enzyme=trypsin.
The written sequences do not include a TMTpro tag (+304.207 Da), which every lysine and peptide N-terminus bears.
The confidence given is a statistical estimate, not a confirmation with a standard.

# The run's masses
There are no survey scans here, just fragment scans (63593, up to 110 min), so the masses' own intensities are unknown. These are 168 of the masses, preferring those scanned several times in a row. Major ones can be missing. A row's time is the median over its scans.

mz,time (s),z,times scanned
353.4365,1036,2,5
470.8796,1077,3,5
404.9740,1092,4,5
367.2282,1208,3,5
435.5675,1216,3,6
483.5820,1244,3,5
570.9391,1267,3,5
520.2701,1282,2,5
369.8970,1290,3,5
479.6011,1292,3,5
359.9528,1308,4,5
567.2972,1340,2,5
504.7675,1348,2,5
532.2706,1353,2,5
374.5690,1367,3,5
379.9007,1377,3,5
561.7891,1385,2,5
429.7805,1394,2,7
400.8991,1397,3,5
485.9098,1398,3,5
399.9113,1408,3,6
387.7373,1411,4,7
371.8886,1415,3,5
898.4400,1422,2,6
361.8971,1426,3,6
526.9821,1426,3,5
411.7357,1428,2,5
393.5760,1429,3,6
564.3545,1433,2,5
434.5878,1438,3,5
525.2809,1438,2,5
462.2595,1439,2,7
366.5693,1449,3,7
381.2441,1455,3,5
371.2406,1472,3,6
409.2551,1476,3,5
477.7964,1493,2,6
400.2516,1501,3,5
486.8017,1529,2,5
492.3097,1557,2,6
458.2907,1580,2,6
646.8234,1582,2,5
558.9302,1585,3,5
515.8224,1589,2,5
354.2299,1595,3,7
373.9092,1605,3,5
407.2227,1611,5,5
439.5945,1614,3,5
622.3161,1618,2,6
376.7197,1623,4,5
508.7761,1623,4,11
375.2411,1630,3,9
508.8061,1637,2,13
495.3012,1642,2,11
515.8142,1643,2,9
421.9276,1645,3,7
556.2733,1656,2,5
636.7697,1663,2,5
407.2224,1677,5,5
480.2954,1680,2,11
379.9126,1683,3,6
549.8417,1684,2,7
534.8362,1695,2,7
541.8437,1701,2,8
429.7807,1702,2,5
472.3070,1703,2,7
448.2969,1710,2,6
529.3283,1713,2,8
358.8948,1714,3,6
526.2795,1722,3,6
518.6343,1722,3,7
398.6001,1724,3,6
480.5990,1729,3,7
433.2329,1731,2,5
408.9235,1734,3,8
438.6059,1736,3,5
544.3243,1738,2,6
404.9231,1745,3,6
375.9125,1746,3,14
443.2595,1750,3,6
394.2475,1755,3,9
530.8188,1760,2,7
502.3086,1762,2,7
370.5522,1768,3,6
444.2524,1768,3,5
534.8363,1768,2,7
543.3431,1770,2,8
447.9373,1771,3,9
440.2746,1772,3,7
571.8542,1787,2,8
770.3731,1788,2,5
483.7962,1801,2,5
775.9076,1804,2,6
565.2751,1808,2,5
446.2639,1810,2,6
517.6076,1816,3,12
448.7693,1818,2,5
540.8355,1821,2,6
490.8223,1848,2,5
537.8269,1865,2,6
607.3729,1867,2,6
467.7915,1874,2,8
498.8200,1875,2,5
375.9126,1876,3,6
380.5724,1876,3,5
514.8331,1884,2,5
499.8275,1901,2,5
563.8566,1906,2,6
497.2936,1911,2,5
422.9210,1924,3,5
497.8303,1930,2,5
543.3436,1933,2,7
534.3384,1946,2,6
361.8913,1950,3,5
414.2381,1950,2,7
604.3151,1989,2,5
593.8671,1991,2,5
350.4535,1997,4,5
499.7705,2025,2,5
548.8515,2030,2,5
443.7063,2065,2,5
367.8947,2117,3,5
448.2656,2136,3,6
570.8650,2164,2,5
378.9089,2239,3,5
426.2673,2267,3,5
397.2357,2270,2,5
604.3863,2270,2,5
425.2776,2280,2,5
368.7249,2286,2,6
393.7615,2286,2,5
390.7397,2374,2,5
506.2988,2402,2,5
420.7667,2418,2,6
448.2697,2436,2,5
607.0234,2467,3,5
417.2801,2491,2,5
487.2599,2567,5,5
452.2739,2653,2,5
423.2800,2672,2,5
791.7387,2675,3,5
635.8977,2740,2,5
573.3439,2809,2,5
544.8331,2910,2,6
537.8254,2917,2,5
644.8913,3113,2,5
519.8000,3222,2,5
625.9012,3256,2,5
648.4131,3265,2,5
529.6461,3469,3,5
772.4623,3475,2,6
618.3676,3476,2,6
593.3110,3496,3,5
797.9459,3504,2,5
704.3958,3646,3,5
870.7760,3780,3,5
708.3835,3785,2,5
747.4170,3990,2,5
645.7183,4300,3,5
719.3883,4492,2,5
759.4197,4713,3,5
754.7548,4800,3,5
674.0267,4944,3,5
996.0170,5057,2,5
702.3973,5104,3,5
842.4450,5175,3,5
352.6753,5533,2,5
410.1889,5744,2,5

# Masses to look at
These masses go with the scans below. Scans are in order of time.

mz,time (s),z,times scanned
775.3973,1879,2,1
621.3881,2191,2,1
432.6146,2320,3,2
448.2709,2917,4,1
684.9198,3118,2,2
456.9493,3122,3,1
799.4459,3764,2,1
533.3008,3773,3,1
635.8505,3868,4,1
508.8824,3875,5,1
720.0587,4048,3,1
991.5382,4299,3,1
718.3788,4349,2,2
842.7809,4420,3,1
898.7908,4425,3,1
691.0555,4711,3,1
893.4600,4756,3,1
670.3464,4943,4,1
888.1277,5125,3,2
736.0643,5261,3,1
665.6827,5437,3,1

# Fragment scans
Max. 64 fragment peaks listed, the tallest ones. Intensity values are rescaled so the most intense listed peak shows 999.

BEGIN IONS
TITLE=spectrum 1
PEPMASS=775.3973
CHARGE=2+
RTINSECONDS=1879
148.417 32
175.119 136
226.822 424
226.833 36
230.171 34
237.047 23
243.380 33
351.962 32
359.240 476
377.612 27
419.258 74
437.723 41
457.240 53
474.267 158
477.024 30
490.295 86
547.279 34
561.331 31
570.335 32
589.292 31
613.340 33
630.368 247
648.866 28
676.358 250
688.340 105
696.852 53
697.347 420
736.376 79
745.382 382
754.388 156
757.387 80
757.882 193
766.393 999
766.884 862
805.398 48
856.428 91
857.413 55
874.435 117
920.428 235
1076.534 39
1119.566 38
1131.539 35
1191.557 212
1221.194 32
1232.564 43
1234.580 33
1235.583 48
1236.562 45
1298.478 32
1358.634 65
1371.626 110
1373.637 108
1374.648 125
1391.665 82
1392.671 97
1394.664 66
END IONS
Best candidate: NAADEDRDALR
Match confidence: 99%
Peak identities: 175.119: y1, 359.240: y3, 419.258: b1, 437.723: y7²⁺, 457.240: y4-NH3, 474.267: y4, 490.295: b2, 561.331: b3, 613.340: y5-NH3, 630.368: y5, 676.358: b4, 688.340: b10²⁺, 766.393: prec-H2O²⁺, 766.884: prec-NH3²⁺, 805.398: b5, 856.428: y7-H2O, 857.413: y7-NH3, 874.435: y7, 920.428: b6, 1076.534: b7, 1131.539: y10, 1191.557: b8

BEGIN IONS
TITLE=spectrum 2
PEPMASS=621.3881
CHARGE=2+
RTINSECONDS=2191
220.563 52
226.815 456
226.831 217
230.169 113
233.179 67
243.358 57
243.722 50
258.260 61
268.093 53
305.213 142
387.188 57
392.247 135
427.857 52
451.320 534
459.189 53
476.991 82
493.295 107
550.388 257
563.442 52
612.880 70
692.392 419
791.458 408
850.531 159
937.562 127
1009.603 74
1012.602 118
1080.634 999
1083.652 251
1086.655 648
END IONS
Best candidate: unassigned

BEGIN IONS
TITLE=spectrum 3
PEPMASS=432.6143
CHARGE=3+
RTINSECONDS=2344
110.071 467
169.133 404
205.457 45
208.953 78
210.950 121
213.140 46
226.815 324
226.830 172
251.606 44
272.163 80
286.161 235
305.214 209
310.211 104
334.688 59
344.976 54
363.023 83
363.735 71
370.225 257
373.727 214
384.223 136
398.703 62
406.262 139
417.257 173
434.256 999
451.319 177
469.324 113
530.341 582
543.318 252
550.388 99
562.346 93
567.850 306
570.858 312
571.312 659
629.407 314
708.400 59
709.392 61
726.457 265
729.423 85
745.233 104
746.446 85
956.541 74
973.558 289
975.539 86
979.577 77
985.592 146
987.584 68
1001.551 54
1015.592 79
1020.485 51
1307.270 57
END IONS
Best candidate: no peptide assigned

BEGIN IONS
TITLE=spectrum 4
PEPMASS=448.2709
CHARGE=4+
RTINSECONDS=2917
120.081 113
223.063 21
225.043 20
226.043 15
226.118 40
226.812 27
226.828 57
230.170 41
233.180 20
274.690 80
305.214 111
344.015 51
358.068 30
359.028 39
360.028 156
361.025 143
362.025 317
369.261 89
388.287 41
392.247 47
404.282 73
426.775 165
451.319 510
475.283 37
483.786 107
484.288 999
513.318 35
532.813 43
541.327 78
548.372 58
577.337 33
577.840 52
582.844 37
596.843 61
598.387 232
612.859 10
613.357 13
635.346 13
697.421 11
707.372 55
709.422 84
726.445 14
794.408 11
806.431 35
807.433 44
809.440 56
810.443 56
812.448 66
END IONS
Best candidate: KDDPQFK
Match confidence: 99%
Peak identities: 120.081: immonium F, 226.118: int. PQ, 305.214: cleaved tag, 369.261: b1²⁺, 426.775: b2²⁺, 451.319: y1, 475.283: b3-H2O²⁺, 484.288: b3²⁺, 532.813: b4²⁺, 596.843: b5²⁺, 598.387: y2, 709.422: y3-NH3, 726.445: y3

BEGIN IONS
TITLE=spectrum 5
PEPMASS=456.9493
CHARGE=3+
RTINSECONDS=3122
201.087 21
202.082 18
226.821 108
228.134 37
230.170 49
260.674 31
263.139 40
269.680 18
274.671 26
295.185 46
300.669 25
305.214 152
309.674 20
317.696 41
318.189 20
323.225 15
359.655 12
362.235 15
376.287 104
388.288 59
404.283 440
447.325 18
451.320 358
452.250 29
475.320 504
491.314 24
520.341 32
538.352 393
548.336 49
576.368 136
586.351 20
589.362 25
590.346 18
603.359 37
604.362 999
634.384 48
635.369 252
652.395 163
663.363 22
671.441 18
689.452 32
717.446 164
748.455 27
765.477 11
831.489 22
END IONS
Best candidate: VAELNSK
Match confidence: 99%
Peak identities: 201.087: int. AE, 202.082: int. NS, 228.134: int. LN, 260.674: y2-H2O²⁺, 269.680: y2²⁺, 305.214: cleaved tag, 317.696: y3-H2O²⁺, 318.189: y3-NH3²⁺, 376.287: a1, 404.283: b1, 447.325: a2, 451.320: y1, 475.320: b2, 520.341: y2-H2O, 538.352: y2, 576.368: a3, 586.351: b3-H2O, 604.362: b3, 634.384: y3-H2O, 635.369: y3-NH3, 652.395: y3, 689.452: a4, 717.446: b4, 748.455: y4-NH3, 765.477: y4, 831.489: b5

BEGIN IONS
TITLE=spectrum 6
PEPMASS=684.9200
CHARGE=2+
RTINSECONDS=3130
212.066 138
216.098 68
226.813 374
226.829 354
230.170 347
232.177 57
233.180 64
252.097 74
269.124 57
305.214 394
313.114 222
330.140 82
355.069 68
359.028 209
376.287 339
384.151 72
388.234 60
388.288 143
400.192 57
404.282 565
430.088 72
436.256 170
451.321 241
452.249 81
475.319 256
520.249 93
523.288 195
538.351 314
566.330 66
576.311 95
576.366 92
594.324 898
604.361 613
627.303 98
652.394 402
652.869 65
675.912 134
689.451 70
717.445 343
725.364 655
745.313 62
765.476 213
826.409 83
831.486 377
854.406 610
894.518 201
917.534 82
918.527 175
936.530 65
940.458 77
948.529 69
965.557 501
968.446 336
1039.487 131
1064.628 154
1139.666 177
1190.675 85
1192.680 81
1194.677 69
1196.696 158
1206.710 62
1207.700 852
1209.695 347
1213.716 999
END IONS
The same neutral mass as scan 5, in a different charge state and at about the same time. Shared peaks include that scan's b2, b3, b4, b5, y1, y2, y3 and y4.
Best candidate: VAELNSK
Match confidence: 99%
Peak identities: 305.214: cleaved tag, 376.287: a1, 404.282: b1, 451.321: y1, 475.319: b2, 538.351: y2, 576.366: a3, 604.361: b3, 652.394: y3, 675.912: prec-H2O²⁺, 689.451: a4, 717.445: b4, 765.476: y4, 831.486: b5, 894.518: y5, 918.527: b6, 948.529: y6-NH3, 965.557: y6

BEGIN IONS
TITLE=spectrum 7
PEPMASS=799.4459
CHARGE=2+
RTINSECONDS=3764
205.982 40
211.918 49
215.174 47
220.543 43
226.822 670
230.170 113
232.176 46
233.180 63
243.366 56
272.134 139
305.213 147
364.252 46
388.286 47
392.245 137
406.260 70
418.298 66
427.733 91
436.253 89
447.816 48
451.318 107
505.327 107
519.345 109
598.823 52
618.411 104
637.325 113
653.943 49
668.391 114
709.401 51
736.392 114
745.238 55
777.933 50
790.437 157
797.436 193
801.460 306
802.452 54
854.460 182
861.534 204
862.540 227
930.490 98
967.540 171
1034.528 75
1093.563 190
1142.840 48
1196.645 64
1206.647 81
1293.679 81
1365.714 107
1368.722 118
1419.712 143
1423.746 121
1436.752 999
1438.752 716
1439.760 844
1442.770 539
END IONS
Best candidate: SIYEGIQTINR
Match confidence: 99%
Peak identities: 272.134: y2-NH3, 305.213: cleaved tag, 364.252: a1, 392.245: b1, 505.327: b2, 668.391: b3, 790.437: prec-H2O²⁺, 797.436: b4, 801.460: y7, 854.460: b5, 930.490: y8, 967.540: b6, 1093.563: y9, 1196.645: b8, 1206.647: y10

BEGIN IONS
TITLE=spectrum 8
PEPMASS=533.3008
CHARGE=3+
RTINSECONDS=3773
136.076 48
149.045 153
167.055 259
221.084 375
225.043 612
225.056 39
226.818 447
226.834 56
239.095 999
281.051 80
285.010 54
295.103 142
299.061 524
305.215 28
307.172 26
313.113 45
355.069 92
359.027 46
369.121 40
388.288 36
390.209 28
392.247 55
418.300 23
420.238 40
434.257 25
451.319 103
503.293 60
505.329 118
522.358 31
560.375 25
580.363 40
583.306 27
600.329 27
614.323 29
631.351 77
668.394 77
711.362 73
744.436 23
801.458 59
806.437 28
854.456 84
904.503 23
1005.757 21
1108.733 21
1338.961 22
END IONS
Same neutral mass as scan 7, in a different charge state and at about the same time. Shared peaks include that scan's b1, b2, b3, b5 and y7.
Best candidate: SIYEGIQTINR
Match confidence: 90%
Peak identities: 136.076: immonium Y, 305.215: cleaved tag, 307.172: y5-H2O²⁺, 392.247: b1, 503.293: y4, 505.329: b2, 614.323: y5-NH3, 631.351: y5, 668.394: b3, 744.436: y6, 801.458: y7, 854.456: b5

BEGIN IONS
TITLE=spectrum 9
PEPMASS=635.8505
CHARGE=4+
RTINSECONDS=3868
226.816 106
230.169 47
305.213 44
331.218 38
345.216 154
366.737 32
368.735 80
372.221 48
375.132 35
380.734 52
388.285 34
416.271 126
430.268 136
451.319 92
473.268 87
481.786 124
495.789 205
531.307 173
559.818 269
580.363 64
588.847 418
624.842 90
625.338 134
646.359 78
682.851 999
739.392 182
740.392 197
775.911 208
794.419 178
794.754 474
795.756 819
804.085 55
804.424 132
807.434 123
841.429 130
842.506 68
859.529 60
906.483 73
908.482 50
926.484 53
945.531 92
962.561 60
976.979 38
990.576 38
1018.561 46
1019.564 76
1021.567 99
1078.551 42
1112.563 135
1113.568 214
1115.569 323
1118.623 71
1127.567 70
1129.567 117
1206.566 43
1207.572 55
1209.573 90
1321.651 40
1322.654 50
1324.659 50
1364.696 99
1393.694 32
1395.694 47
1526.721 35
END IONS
Best candidate: RVEAVMAGMDITPEREK
Match confidence: 99%
Peak identities: 305.213: cleaved tag, 345.216: b3²⁺, 368.735: y3²⁺, 372.221: b4-NH3²⁺, 375.132: int. AGMD, 380.734: b4²⁺, 430.268: b5²⁺, 451.319: y1, 473.268: y5-NH3²⁺, 481.786: y5²⁺, 495.789: b6²⁺, 531.307: b7²⁺, 559.818: b8²⁺, 580.363: y2, 588.847: y7²⁺, 625.338: b9²⁺, 646.359: y8²⁺, 682.851: b10²⁺, 739.392: b11²⁺, 740.392: y10²⁺, 775.911: y11²⁺, 841.429: y12²⁺, 842.506: b5-NH3, 859.529: b5, 926.484: y14²⁺, 945.531: y5-NH3, 962.561: y5, 990.576: b6, 1118.623: b8, 1364.696: b10

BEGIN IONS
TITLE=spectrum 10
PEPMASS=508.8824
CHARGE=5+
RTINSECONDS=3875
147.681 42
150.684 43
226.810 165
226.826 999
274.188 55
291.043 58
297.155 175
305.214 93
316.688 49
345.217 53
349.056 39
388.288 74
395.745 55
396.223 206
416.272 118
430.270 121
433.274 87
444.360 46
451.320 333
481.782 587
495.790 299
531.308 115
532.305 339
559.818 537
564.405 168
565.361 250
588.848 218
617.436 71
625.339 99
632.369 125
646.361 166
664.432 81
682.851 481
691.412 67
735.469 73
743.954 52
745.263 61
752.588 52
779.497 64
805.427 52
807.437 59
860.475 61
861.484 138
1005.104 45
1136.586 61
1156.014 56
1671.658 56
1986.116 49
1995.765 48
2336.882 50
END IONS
Same neutral mass as scan 9, at another charge and at about the same time. Recurring here: scan 9's b7²⁺, b8²⁺, b9²⁺, b10²⁺, y1, y5²⁺, y7²⁺ and y8²⁺.
Best candidate: RVEAVMAGMDITPEREK
Match confidence: 99%
Peak identities: 305.214: cleaved tag, 345.217: b3²⁺, 430.270: b5²⁺, 451.320: y1, 481.782: y5²⁺, 495.790: b6²⁺, 531.308: b7²⁺, 532.305: y6²⁺, 559.818: b8²⁺, 588.848: y7²⁺, 625.339: b9²⁺, 646.361: y8²⁺, 682.851: b10²⁺

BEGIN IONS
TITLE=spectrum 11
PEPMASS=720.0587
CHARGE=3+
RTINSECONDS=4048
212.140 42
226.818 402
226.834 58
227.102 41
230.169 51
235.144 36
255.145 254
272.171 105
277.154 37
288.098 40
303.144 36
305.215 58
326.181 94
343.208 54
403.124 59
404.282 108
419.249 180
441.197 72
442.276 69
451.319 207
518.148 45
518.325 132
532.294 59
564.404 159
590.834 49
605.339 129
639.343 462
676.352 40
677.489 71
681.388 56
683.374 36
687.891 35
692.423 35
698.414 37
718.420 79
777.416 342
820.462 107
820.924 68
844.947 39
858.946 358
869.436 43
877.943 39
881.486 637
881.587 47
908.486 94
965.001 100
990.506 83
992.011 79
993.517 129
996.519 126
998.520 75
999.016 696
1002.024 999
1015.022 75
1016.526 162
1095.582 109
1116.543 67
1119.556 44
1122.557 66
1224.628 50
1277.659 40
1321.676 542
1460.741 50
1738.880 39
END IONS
Best candidate: VNYRPEVDYIYVAPR
Match confidence: 99%
Peak identities: 227.102: int. PE, 255.145: y2-NH3, 272.171: y2, 277.154: int. YI, 305.215: cleaved tag, 326.181: y3-NH3, 343.208: y3, 404.282: b1, 419.249: b4²⁺, 441.197: int. PEVD, 442.276: y4, 518.325: b2, 532.294: b6²⁺, 605.339: y5, 639.343: b8²⁺, 681.388: b3, 718.420: y6, 777.416: b10²⁺, 820.462: b4-NH3, 820.924: y13²⁺, 858.946: b11²⁺, 869.436: y14-NH3²⁺, 877.943: y14²⁺, 881.486: y7, 908.486: b12²⁺, 996.519: y8, 1095.582: y9, 1224.628: y10, 1321.676: y11, 1460.741: y12-NH3

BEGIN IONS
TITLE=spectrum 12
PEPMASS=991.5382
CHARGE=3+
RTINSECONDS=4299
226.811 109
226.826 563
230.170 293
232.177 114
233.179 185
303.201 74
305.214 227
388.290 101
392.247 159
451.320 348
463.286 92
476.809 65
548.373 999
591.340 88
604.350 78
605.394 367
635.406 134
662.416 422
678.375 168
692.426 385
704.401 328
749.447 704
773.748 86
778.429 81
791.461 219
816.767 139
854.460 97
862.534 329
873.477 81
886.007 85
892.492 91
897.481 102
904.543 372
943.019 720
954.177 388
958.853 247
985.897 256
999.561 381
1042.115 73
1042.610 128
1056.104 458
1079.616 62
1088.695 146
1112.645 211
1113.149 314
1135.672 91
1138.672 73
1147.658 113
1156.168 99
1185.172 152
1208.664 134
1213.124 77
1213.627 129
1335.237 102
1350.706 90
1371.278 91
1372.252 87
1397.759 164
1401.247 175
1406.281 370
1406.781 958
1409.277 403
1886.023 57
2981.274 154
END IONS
Best candidate: not identified

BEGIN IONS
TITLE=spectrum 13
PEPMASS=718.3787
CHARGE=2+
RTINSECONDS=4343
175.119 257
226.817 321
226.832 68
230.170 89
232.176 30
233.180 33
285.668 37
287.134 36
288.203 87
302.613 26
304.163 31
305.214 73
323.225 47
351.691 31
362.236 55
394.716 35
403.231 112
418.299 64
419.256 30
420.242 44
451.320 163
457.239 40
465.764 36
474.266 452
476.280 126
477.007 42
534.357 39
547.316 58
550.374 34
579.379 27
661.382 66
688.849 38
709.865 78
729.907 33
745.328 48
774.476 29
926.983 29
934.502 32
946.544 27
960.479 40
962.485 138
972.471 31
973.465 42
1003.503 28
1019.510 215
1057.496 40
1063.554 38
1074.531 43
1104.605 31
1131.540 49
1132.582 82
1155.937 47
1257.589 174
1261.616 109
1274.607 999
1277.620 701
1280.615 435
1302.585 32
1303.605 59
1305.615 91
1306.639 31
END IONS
Best candidate: GNFD[-18.0106]LEGLER
Match confidence: 55%
Competing matches: GNFDLE[-18.0106]GLER (30%)
These differ only in where the modification sits.
Peak identities, taking the likeliest candidate: 175.119: y1, 287.134: y2-NH3, 304.163: y2, 305.214: cleaved tag, 362.236: b1, 457.239: y4-NH3, 474.266: y4, 476.280: b2, 709.865: prec-NH3²⁺, 960.479: y8, 962.485: b6, 1019.510: b7, 1057.496: y9-NH3, 1074.531: y9, 1104.605: a8, 1132.582: b8, 1261.616: b9

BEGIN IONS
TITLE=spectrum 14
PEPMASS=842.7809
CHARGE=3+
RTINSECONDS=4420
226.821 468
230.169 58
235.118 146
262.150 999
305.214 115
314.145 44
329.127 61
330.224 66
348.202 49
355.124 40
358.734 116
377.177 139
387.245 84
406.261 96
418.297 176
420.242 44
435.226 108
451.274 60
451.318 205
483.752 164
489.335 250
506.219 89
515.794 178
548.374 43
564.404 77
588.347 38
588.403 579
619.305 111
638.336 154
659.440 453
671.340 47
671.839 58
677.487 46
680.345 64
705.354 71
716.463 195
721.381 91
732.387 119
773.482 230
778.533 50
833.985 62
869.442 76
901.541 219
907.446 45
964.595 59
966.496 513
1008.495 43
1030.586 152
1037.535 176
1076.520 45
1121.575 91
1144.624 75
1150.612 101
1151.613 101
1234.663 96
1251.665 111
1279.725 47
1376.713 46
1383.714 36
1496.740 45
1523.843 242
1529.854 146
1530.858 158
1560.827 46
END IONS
Best candidate: IAVAGGQENMTLAPHLLEN[+0.9840]SR
Match confidence: 99%
Peak identities: 235.118: int. PH, 262.150: y2, 305.214: cleaved tag, 314.145: int. AGGQ, 348.202: int. PHL, 377.177: y3, 418.297: b1, 435.226: y7²⁺, 483.752: y8²⁺, 489.335: b2, 506.219: y4, 588.403: b3, 619.305: y5, 659.440: b4, 705.354: int. PHLLEN[+0.9840], 716.463: b5, 732.387: y6, 773.482: b6, 869.442: y7, 901.541: b7, 966.496: y8, 1030.586: b8, 1037.535: y9, 1144.624: b9, 1150.612: y10, 1151.613: y10+i, 1251.665: y11, 1376.713: b11, 1496.740: y13, 1560.827: b13

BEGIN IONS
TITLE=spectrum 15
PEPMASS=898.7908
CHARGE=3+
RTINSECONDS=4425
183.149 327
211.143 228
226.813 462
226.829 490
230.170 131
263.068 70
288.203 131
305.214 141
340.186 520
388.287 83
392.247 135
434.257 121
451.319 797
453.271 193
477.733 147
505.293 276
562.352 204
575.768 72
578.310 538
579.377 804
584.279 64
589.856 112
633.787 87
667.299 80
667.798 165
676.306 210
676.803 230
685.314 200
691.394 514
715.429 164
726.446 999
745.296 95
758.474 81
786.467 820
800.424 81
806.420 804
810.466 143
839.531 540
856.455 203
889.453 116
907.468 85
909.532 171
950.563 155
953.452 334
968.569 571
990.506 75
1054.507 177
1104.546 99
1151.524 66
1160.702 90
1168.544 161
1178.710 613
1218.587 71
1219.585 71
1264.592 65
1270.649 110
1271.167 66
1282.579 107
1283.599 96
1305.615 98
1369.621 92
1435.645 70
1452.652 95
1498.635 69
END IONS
Best candidate: SGEIDM[+15.9949]TNNSM[+15.9949]PIELFQK
Match confidence: 99%
Peak identities: 183.149: int. PI-CO, 211.143: int. PI, 263.068: int. DM[+15.9949], 305.214: cleaved tag, 340.186: int. PIE, 392.247: b1, 451.319: y1, 453.271: int. PIEL, 562.352: y2-NH3, 578.310: b3, 579.377: y2, 589.856: y7²⁺, 691.394: b4, 726.446: y3, 806.420: b5, 839.531: y4, 889.453: b6-CH4SO, 950.563: y5-H2O, 953.452: b6, 968.569: y5, 990.506: b7-CH4SO, 1054.507: b7, 1104.546: b8-CH4SO, 1151.524: b8-NH3, 1160.702: y7-H2O, 1168.544: b8, 1178.710: y7, 1218.587: b9-CH4SO, 1219.585: b9-CH4SO+i, 1282.579: b9, 1305.615: b10-CH4SO, 1369.621: b10, 1452.652: b11-CH4SO, 1498.635: b11-H2O

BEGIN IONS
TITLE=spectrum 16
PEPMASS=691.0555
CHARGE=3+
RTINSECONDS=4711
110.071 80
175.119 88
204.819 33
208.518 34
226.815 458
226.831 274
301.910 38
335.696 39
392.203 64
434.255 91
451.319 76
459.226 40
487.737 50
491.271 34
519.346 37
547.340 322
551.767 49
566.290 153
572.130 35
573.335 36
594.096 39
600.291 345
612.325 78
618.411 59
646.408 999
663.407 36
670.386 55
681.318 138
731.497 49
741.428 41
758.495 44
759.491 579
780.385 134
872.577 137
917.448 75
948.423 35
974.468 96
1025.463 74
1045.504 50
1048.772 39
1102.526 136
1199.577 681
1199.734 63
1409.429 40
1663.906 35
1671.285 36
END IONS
Best candidate: ELVIIPGAGHVDLYDR
Match confidence: 99%
Peak identities: 110.071: immonium H, 175.119: y1, 434.255: b1, 459.226: y7²⁺, 487.737: y8²⁺, 519.346: a2, 547.340: b2, 551.767: y10²⁺, 566.290: y4, 600.291: y11²⁺, 618.411: a3, 646.408: b3, 681.318: y5, 731.497: a4, 759.491: b4, 780.385: y6, 872.577: b5, 917.448: y7, 974.468: y8, 1045.504: y9, 1102.526: y10, 1199.577: y11

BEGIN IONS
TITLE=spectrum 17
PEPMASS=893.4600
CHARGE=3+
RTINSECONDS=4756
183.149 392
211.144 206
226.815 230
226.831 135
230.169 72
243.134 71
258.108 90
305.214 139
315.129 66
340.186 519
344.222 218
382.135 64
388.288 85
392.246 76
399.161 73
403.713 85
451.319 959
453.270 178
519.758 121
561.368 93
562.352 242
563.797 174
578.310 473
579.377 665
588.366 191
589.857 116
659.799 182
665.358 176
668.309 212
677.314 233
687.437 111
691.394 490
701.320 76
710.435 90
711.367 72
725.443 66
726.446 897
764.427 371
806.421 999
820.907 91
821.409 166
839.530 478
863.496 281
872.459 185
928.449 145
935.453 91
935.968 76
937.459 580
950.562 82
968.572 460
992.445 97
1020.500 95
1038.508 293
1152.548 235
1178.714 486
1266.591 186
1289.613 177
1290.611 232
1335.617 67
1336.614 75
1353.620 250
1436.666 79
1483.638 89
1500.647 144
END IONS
Compared with scan 15, the neutral mass is about 15.99 Da lighter. Shared peaks include scan 15's b5, y1, y2, y3, y4, y5, y7 and y7²⁺. Moved by the same mass: that scan's b6 to 937.459, b7 to 1038.508, b8 to 1152.548, b9 to 1266.591, b10 to 1353.620.
Best candidate: SGEIDMTNNSM[+15.9949]PIELFQK
Match confidence: 99%
Peak identities: 183.149: int. PI-CO, 211.144: int. PI, 243.134: int. EI, 305.214: cleaved tag, 340.186: int. PIE, 392.246: b1, 451.319: y1, 453.270: int. PIEL, 561.368: y2-H2O, 562.352: y2-NH3, 578.310: b3, 579.377: y2, 589.857: y7²⁺, 691.394: b4, 726.446: y3, 806.421: b5, 839.530: y4, 937.459: b6, 950.562: y5-H2O, 968.572: y5, 1020.500: b7-H2O, 1038.508: b7, 1152.548: b8, 1178.714: y7, 1266.591: b9, 1335.617: b10-H2O, 1336.614: b10-H2O+i, 1353.620: b10, 1436.666: b11-CH4SO, 1483.638: b11-NH3, 1500.647: b11

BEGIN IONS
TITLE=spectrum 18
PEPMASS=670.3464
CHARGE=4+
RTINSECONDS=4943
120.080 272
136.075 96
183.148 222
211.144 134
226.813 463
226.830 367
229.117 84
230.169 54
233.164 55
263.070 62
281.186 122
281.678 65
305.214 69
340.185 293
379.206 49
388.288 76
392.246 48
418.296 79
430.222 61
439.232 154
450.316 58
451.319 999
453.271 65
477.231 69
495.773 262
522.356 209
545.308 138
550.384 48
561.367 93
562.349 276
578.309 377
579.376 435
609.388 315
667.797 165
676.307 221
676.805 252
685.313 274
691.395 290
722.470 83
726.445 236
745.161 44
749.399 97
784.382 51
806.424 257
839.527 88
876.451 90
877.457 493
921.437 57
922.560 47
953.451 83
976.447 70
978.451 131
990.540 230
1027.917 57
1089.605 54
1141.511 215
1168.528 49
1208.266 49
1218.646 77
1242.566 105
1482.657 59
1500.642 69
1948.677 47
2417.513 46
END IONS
The same neutral mass as scan 17, in a different charge state, but 3 min later. A modification may sit on another residue here, which would move the fragments between the two sites. Shared peaks include scan 17's b3, b4, b5, b11, y1, y2, y3 and y4.
Best candidate: SGEIDM[+15.9949]TNNSMPIELFQK
Match confidence: 99%
Peak identities: 120.080: immonium F, 281.678: y2-NH3²⁺, 305.214: cleaved tag, 340.185: int. PIE, 392.246: b1, 451.319: y1, 453.271: int. PIEL, 561.367: y2-H2O, 562.349: y2-NH3, 578.309: b3, 579.376: y2, 691.395: b4, 726.445: y3, 806.424: b5, 839.527: y4, 953.451: b6, 1482.657: b11-H2O, 1500.642: b11

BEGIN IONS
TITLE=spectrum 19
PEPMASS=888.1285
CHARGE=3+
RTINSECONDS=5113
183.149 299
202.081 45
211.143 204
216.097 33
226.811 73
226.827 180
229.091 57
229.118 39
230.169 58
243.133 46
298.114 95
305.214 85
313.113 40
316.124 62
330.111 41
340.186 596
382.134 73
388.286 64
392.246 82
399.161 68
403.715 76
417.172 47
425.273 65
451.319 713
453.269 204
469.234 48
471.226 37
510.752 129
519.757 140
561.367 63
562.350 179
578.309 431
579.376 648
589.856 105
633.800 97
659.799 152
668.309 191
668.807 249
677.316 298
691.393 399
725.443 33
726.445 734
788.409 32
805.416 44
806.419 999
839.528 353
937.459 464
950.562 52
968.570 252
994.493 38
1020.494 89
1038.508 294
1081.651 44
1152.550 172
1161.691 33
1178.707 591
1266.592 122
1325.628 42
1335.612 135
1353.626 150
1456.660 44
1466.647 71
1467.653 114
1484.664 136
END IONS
Relative to scan 18, the neutral mass is about 15.99 Da lighter. Shared peaks include that scan's b1, b3, b4, b5, y1, y2, y3 and y4. Moved by the same mass: scan 18's b6 to 937.459, b11 to 1484.664.
Best candidate: SGEIDMTNNSMPIELFQK
Match confidence: 99%
Peak identities: 183.149: int. PI-CO, 202.081: int. NS, 211.143: int. PI, 216.097: int. TN, 229.091: int. NN, 229.118: int. ID, 243.133: int. EI, 298.114: int. NNS-H2O, 305.214: cleaved tag, 316.124: int. NNS, 340.186: int. PIE, 392.246: b1, 417.172: int. TNNS, 451.319: y1, 453.269: int. PIEL, 471.226: int. MPIE, 561.367: y2-H2O, 562.350: y2-NH3, 578.309: b3, 579.376: y2, 589.856: y7²⁺, 691.393: b4, 726.445: y3, 788.409: b5-H2O, 806.419: b5, 839.528: y4, 937.459: b6, 950.562: y5-H2O, 968.570: y5, 1020.494: b7-H2O, 1038.508: b7, 1081.651: y6, 1152.550: b8, 1161.691: y7-NH3, 1178.707: y7, 1266.592: b9, 1325.628: a10, 1335.612: b10-H2O, 1353.626: b10, 1456.660: a11, 1466.647: b11-H2O, 1467.653: b11-H2O+i, 1484.664: b11

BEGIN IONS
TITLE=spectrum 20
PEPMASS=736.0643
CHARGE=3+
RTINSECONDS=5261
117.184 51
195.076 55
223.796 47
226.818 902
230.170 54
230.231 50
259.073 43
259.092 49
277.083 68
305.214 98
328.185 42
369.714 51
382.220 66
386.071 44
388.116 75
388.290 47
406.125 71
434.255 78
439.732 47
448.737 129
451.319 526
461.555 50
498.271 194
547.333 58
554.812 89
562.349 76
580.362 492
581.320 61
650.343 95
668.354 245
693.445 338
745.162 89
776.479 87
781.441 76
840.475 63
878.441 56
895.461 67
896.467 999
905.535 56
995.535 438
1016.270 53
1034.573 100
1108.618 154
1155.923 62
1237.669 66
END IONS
Best candidate: EFSIDVLEEM[+15.9949]LEK
Match confidence: 99%
Peak identities: 259.073: int. EM[+15.9949]-H2O, 259.092: int. EE, 277.083: int. EM[+15.9949], 305.214: cleaved tag, 328.185: int. IDV, 388.116: int. EEM[+15.9949]-H2O, 406.125: int. EEM[+15.9949], 434.255: b1, 451.319: y1, 562.349: y2-H2O, 580.362: y2, 581.320: b2, 650.343: b3-H2O, 668.354: b3, 693.445: y3, 776.479: y4-CH4SO, 781.441: b4, 840.475: y4, 896.467: b5, 995.535: b6, 1034.573: y6-CH4SO, 1108.618: b7, 1237.669: b8

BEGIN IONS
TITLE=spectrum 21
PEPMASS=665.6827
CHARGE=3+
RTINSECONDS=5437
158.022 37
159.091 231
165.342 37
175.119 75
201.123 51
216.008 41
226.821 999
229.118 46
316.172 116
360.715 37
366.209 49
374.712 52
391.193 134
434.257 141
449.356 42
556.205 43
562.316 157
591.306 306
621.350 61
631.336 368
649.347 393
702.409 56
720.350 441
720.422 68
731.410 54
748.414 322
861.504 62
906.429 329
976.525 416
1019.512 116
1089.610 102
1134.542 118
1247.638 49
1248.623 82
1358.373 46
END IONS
Best candidate: EQSVIDLWESLSER
Match confidence: 99%
Peak identities: 159.091: immonium W, 175.119: y1, 201.123: int. SL, 229.118: int. ID, 391.193: y3, 434.257: b1, 562.316: b2, 591.306: y5, 621.350: a3, 631.336: b3-H2O, 649.347: b3, 720.350: y6, 720.422: a4, 748.414: b4, 861.504: b5, 906.429: y7, 976.525: b6, 1019.512: y8, 1089.610: b7, 1134.542: y9

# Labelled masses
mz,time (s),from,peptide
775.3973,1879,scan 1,NAADEDRDALR
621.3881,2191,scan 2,unknown
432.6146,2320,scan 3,unknown
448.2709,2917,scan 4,KDDPQFK
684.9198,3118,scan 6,VAELNSK
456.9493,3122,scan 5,VAELNSK
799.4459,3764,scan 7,SIYEGIQTINR
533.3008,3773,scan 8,SIYEGIQTINR
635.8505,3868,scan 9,RVEAVMAGMDITPEREK
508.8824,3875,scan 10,RVEAVMAGMDITPEREK
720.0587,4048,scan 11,VNYRPEVDYIYVAPR
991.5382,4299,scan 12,unknown
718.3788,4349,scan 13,GNFD[-18.0106]LEGLER (site uncertain)
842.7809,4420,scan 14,IAVAGGQENMTLAPHLLEN[+0.9840]SR
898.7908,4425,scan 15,SGEIDM[+15.9949]TNNSM[+15.9949]PIELFQK
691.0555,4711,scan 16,ELVIIPGAGHVDLYDR
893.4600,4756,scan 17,SGEIDMTNNSM[+15.9949]PIELFQK
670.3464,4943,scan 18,SGEIDM[+15.9949]TNNSMPIELFQK
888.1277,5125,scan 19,SGEIDMTNNSMPIELFQK
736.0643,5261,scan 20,EFSIDVLEEM[+15.9949]LEK
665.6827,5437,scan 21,EQSVIDLWESLSER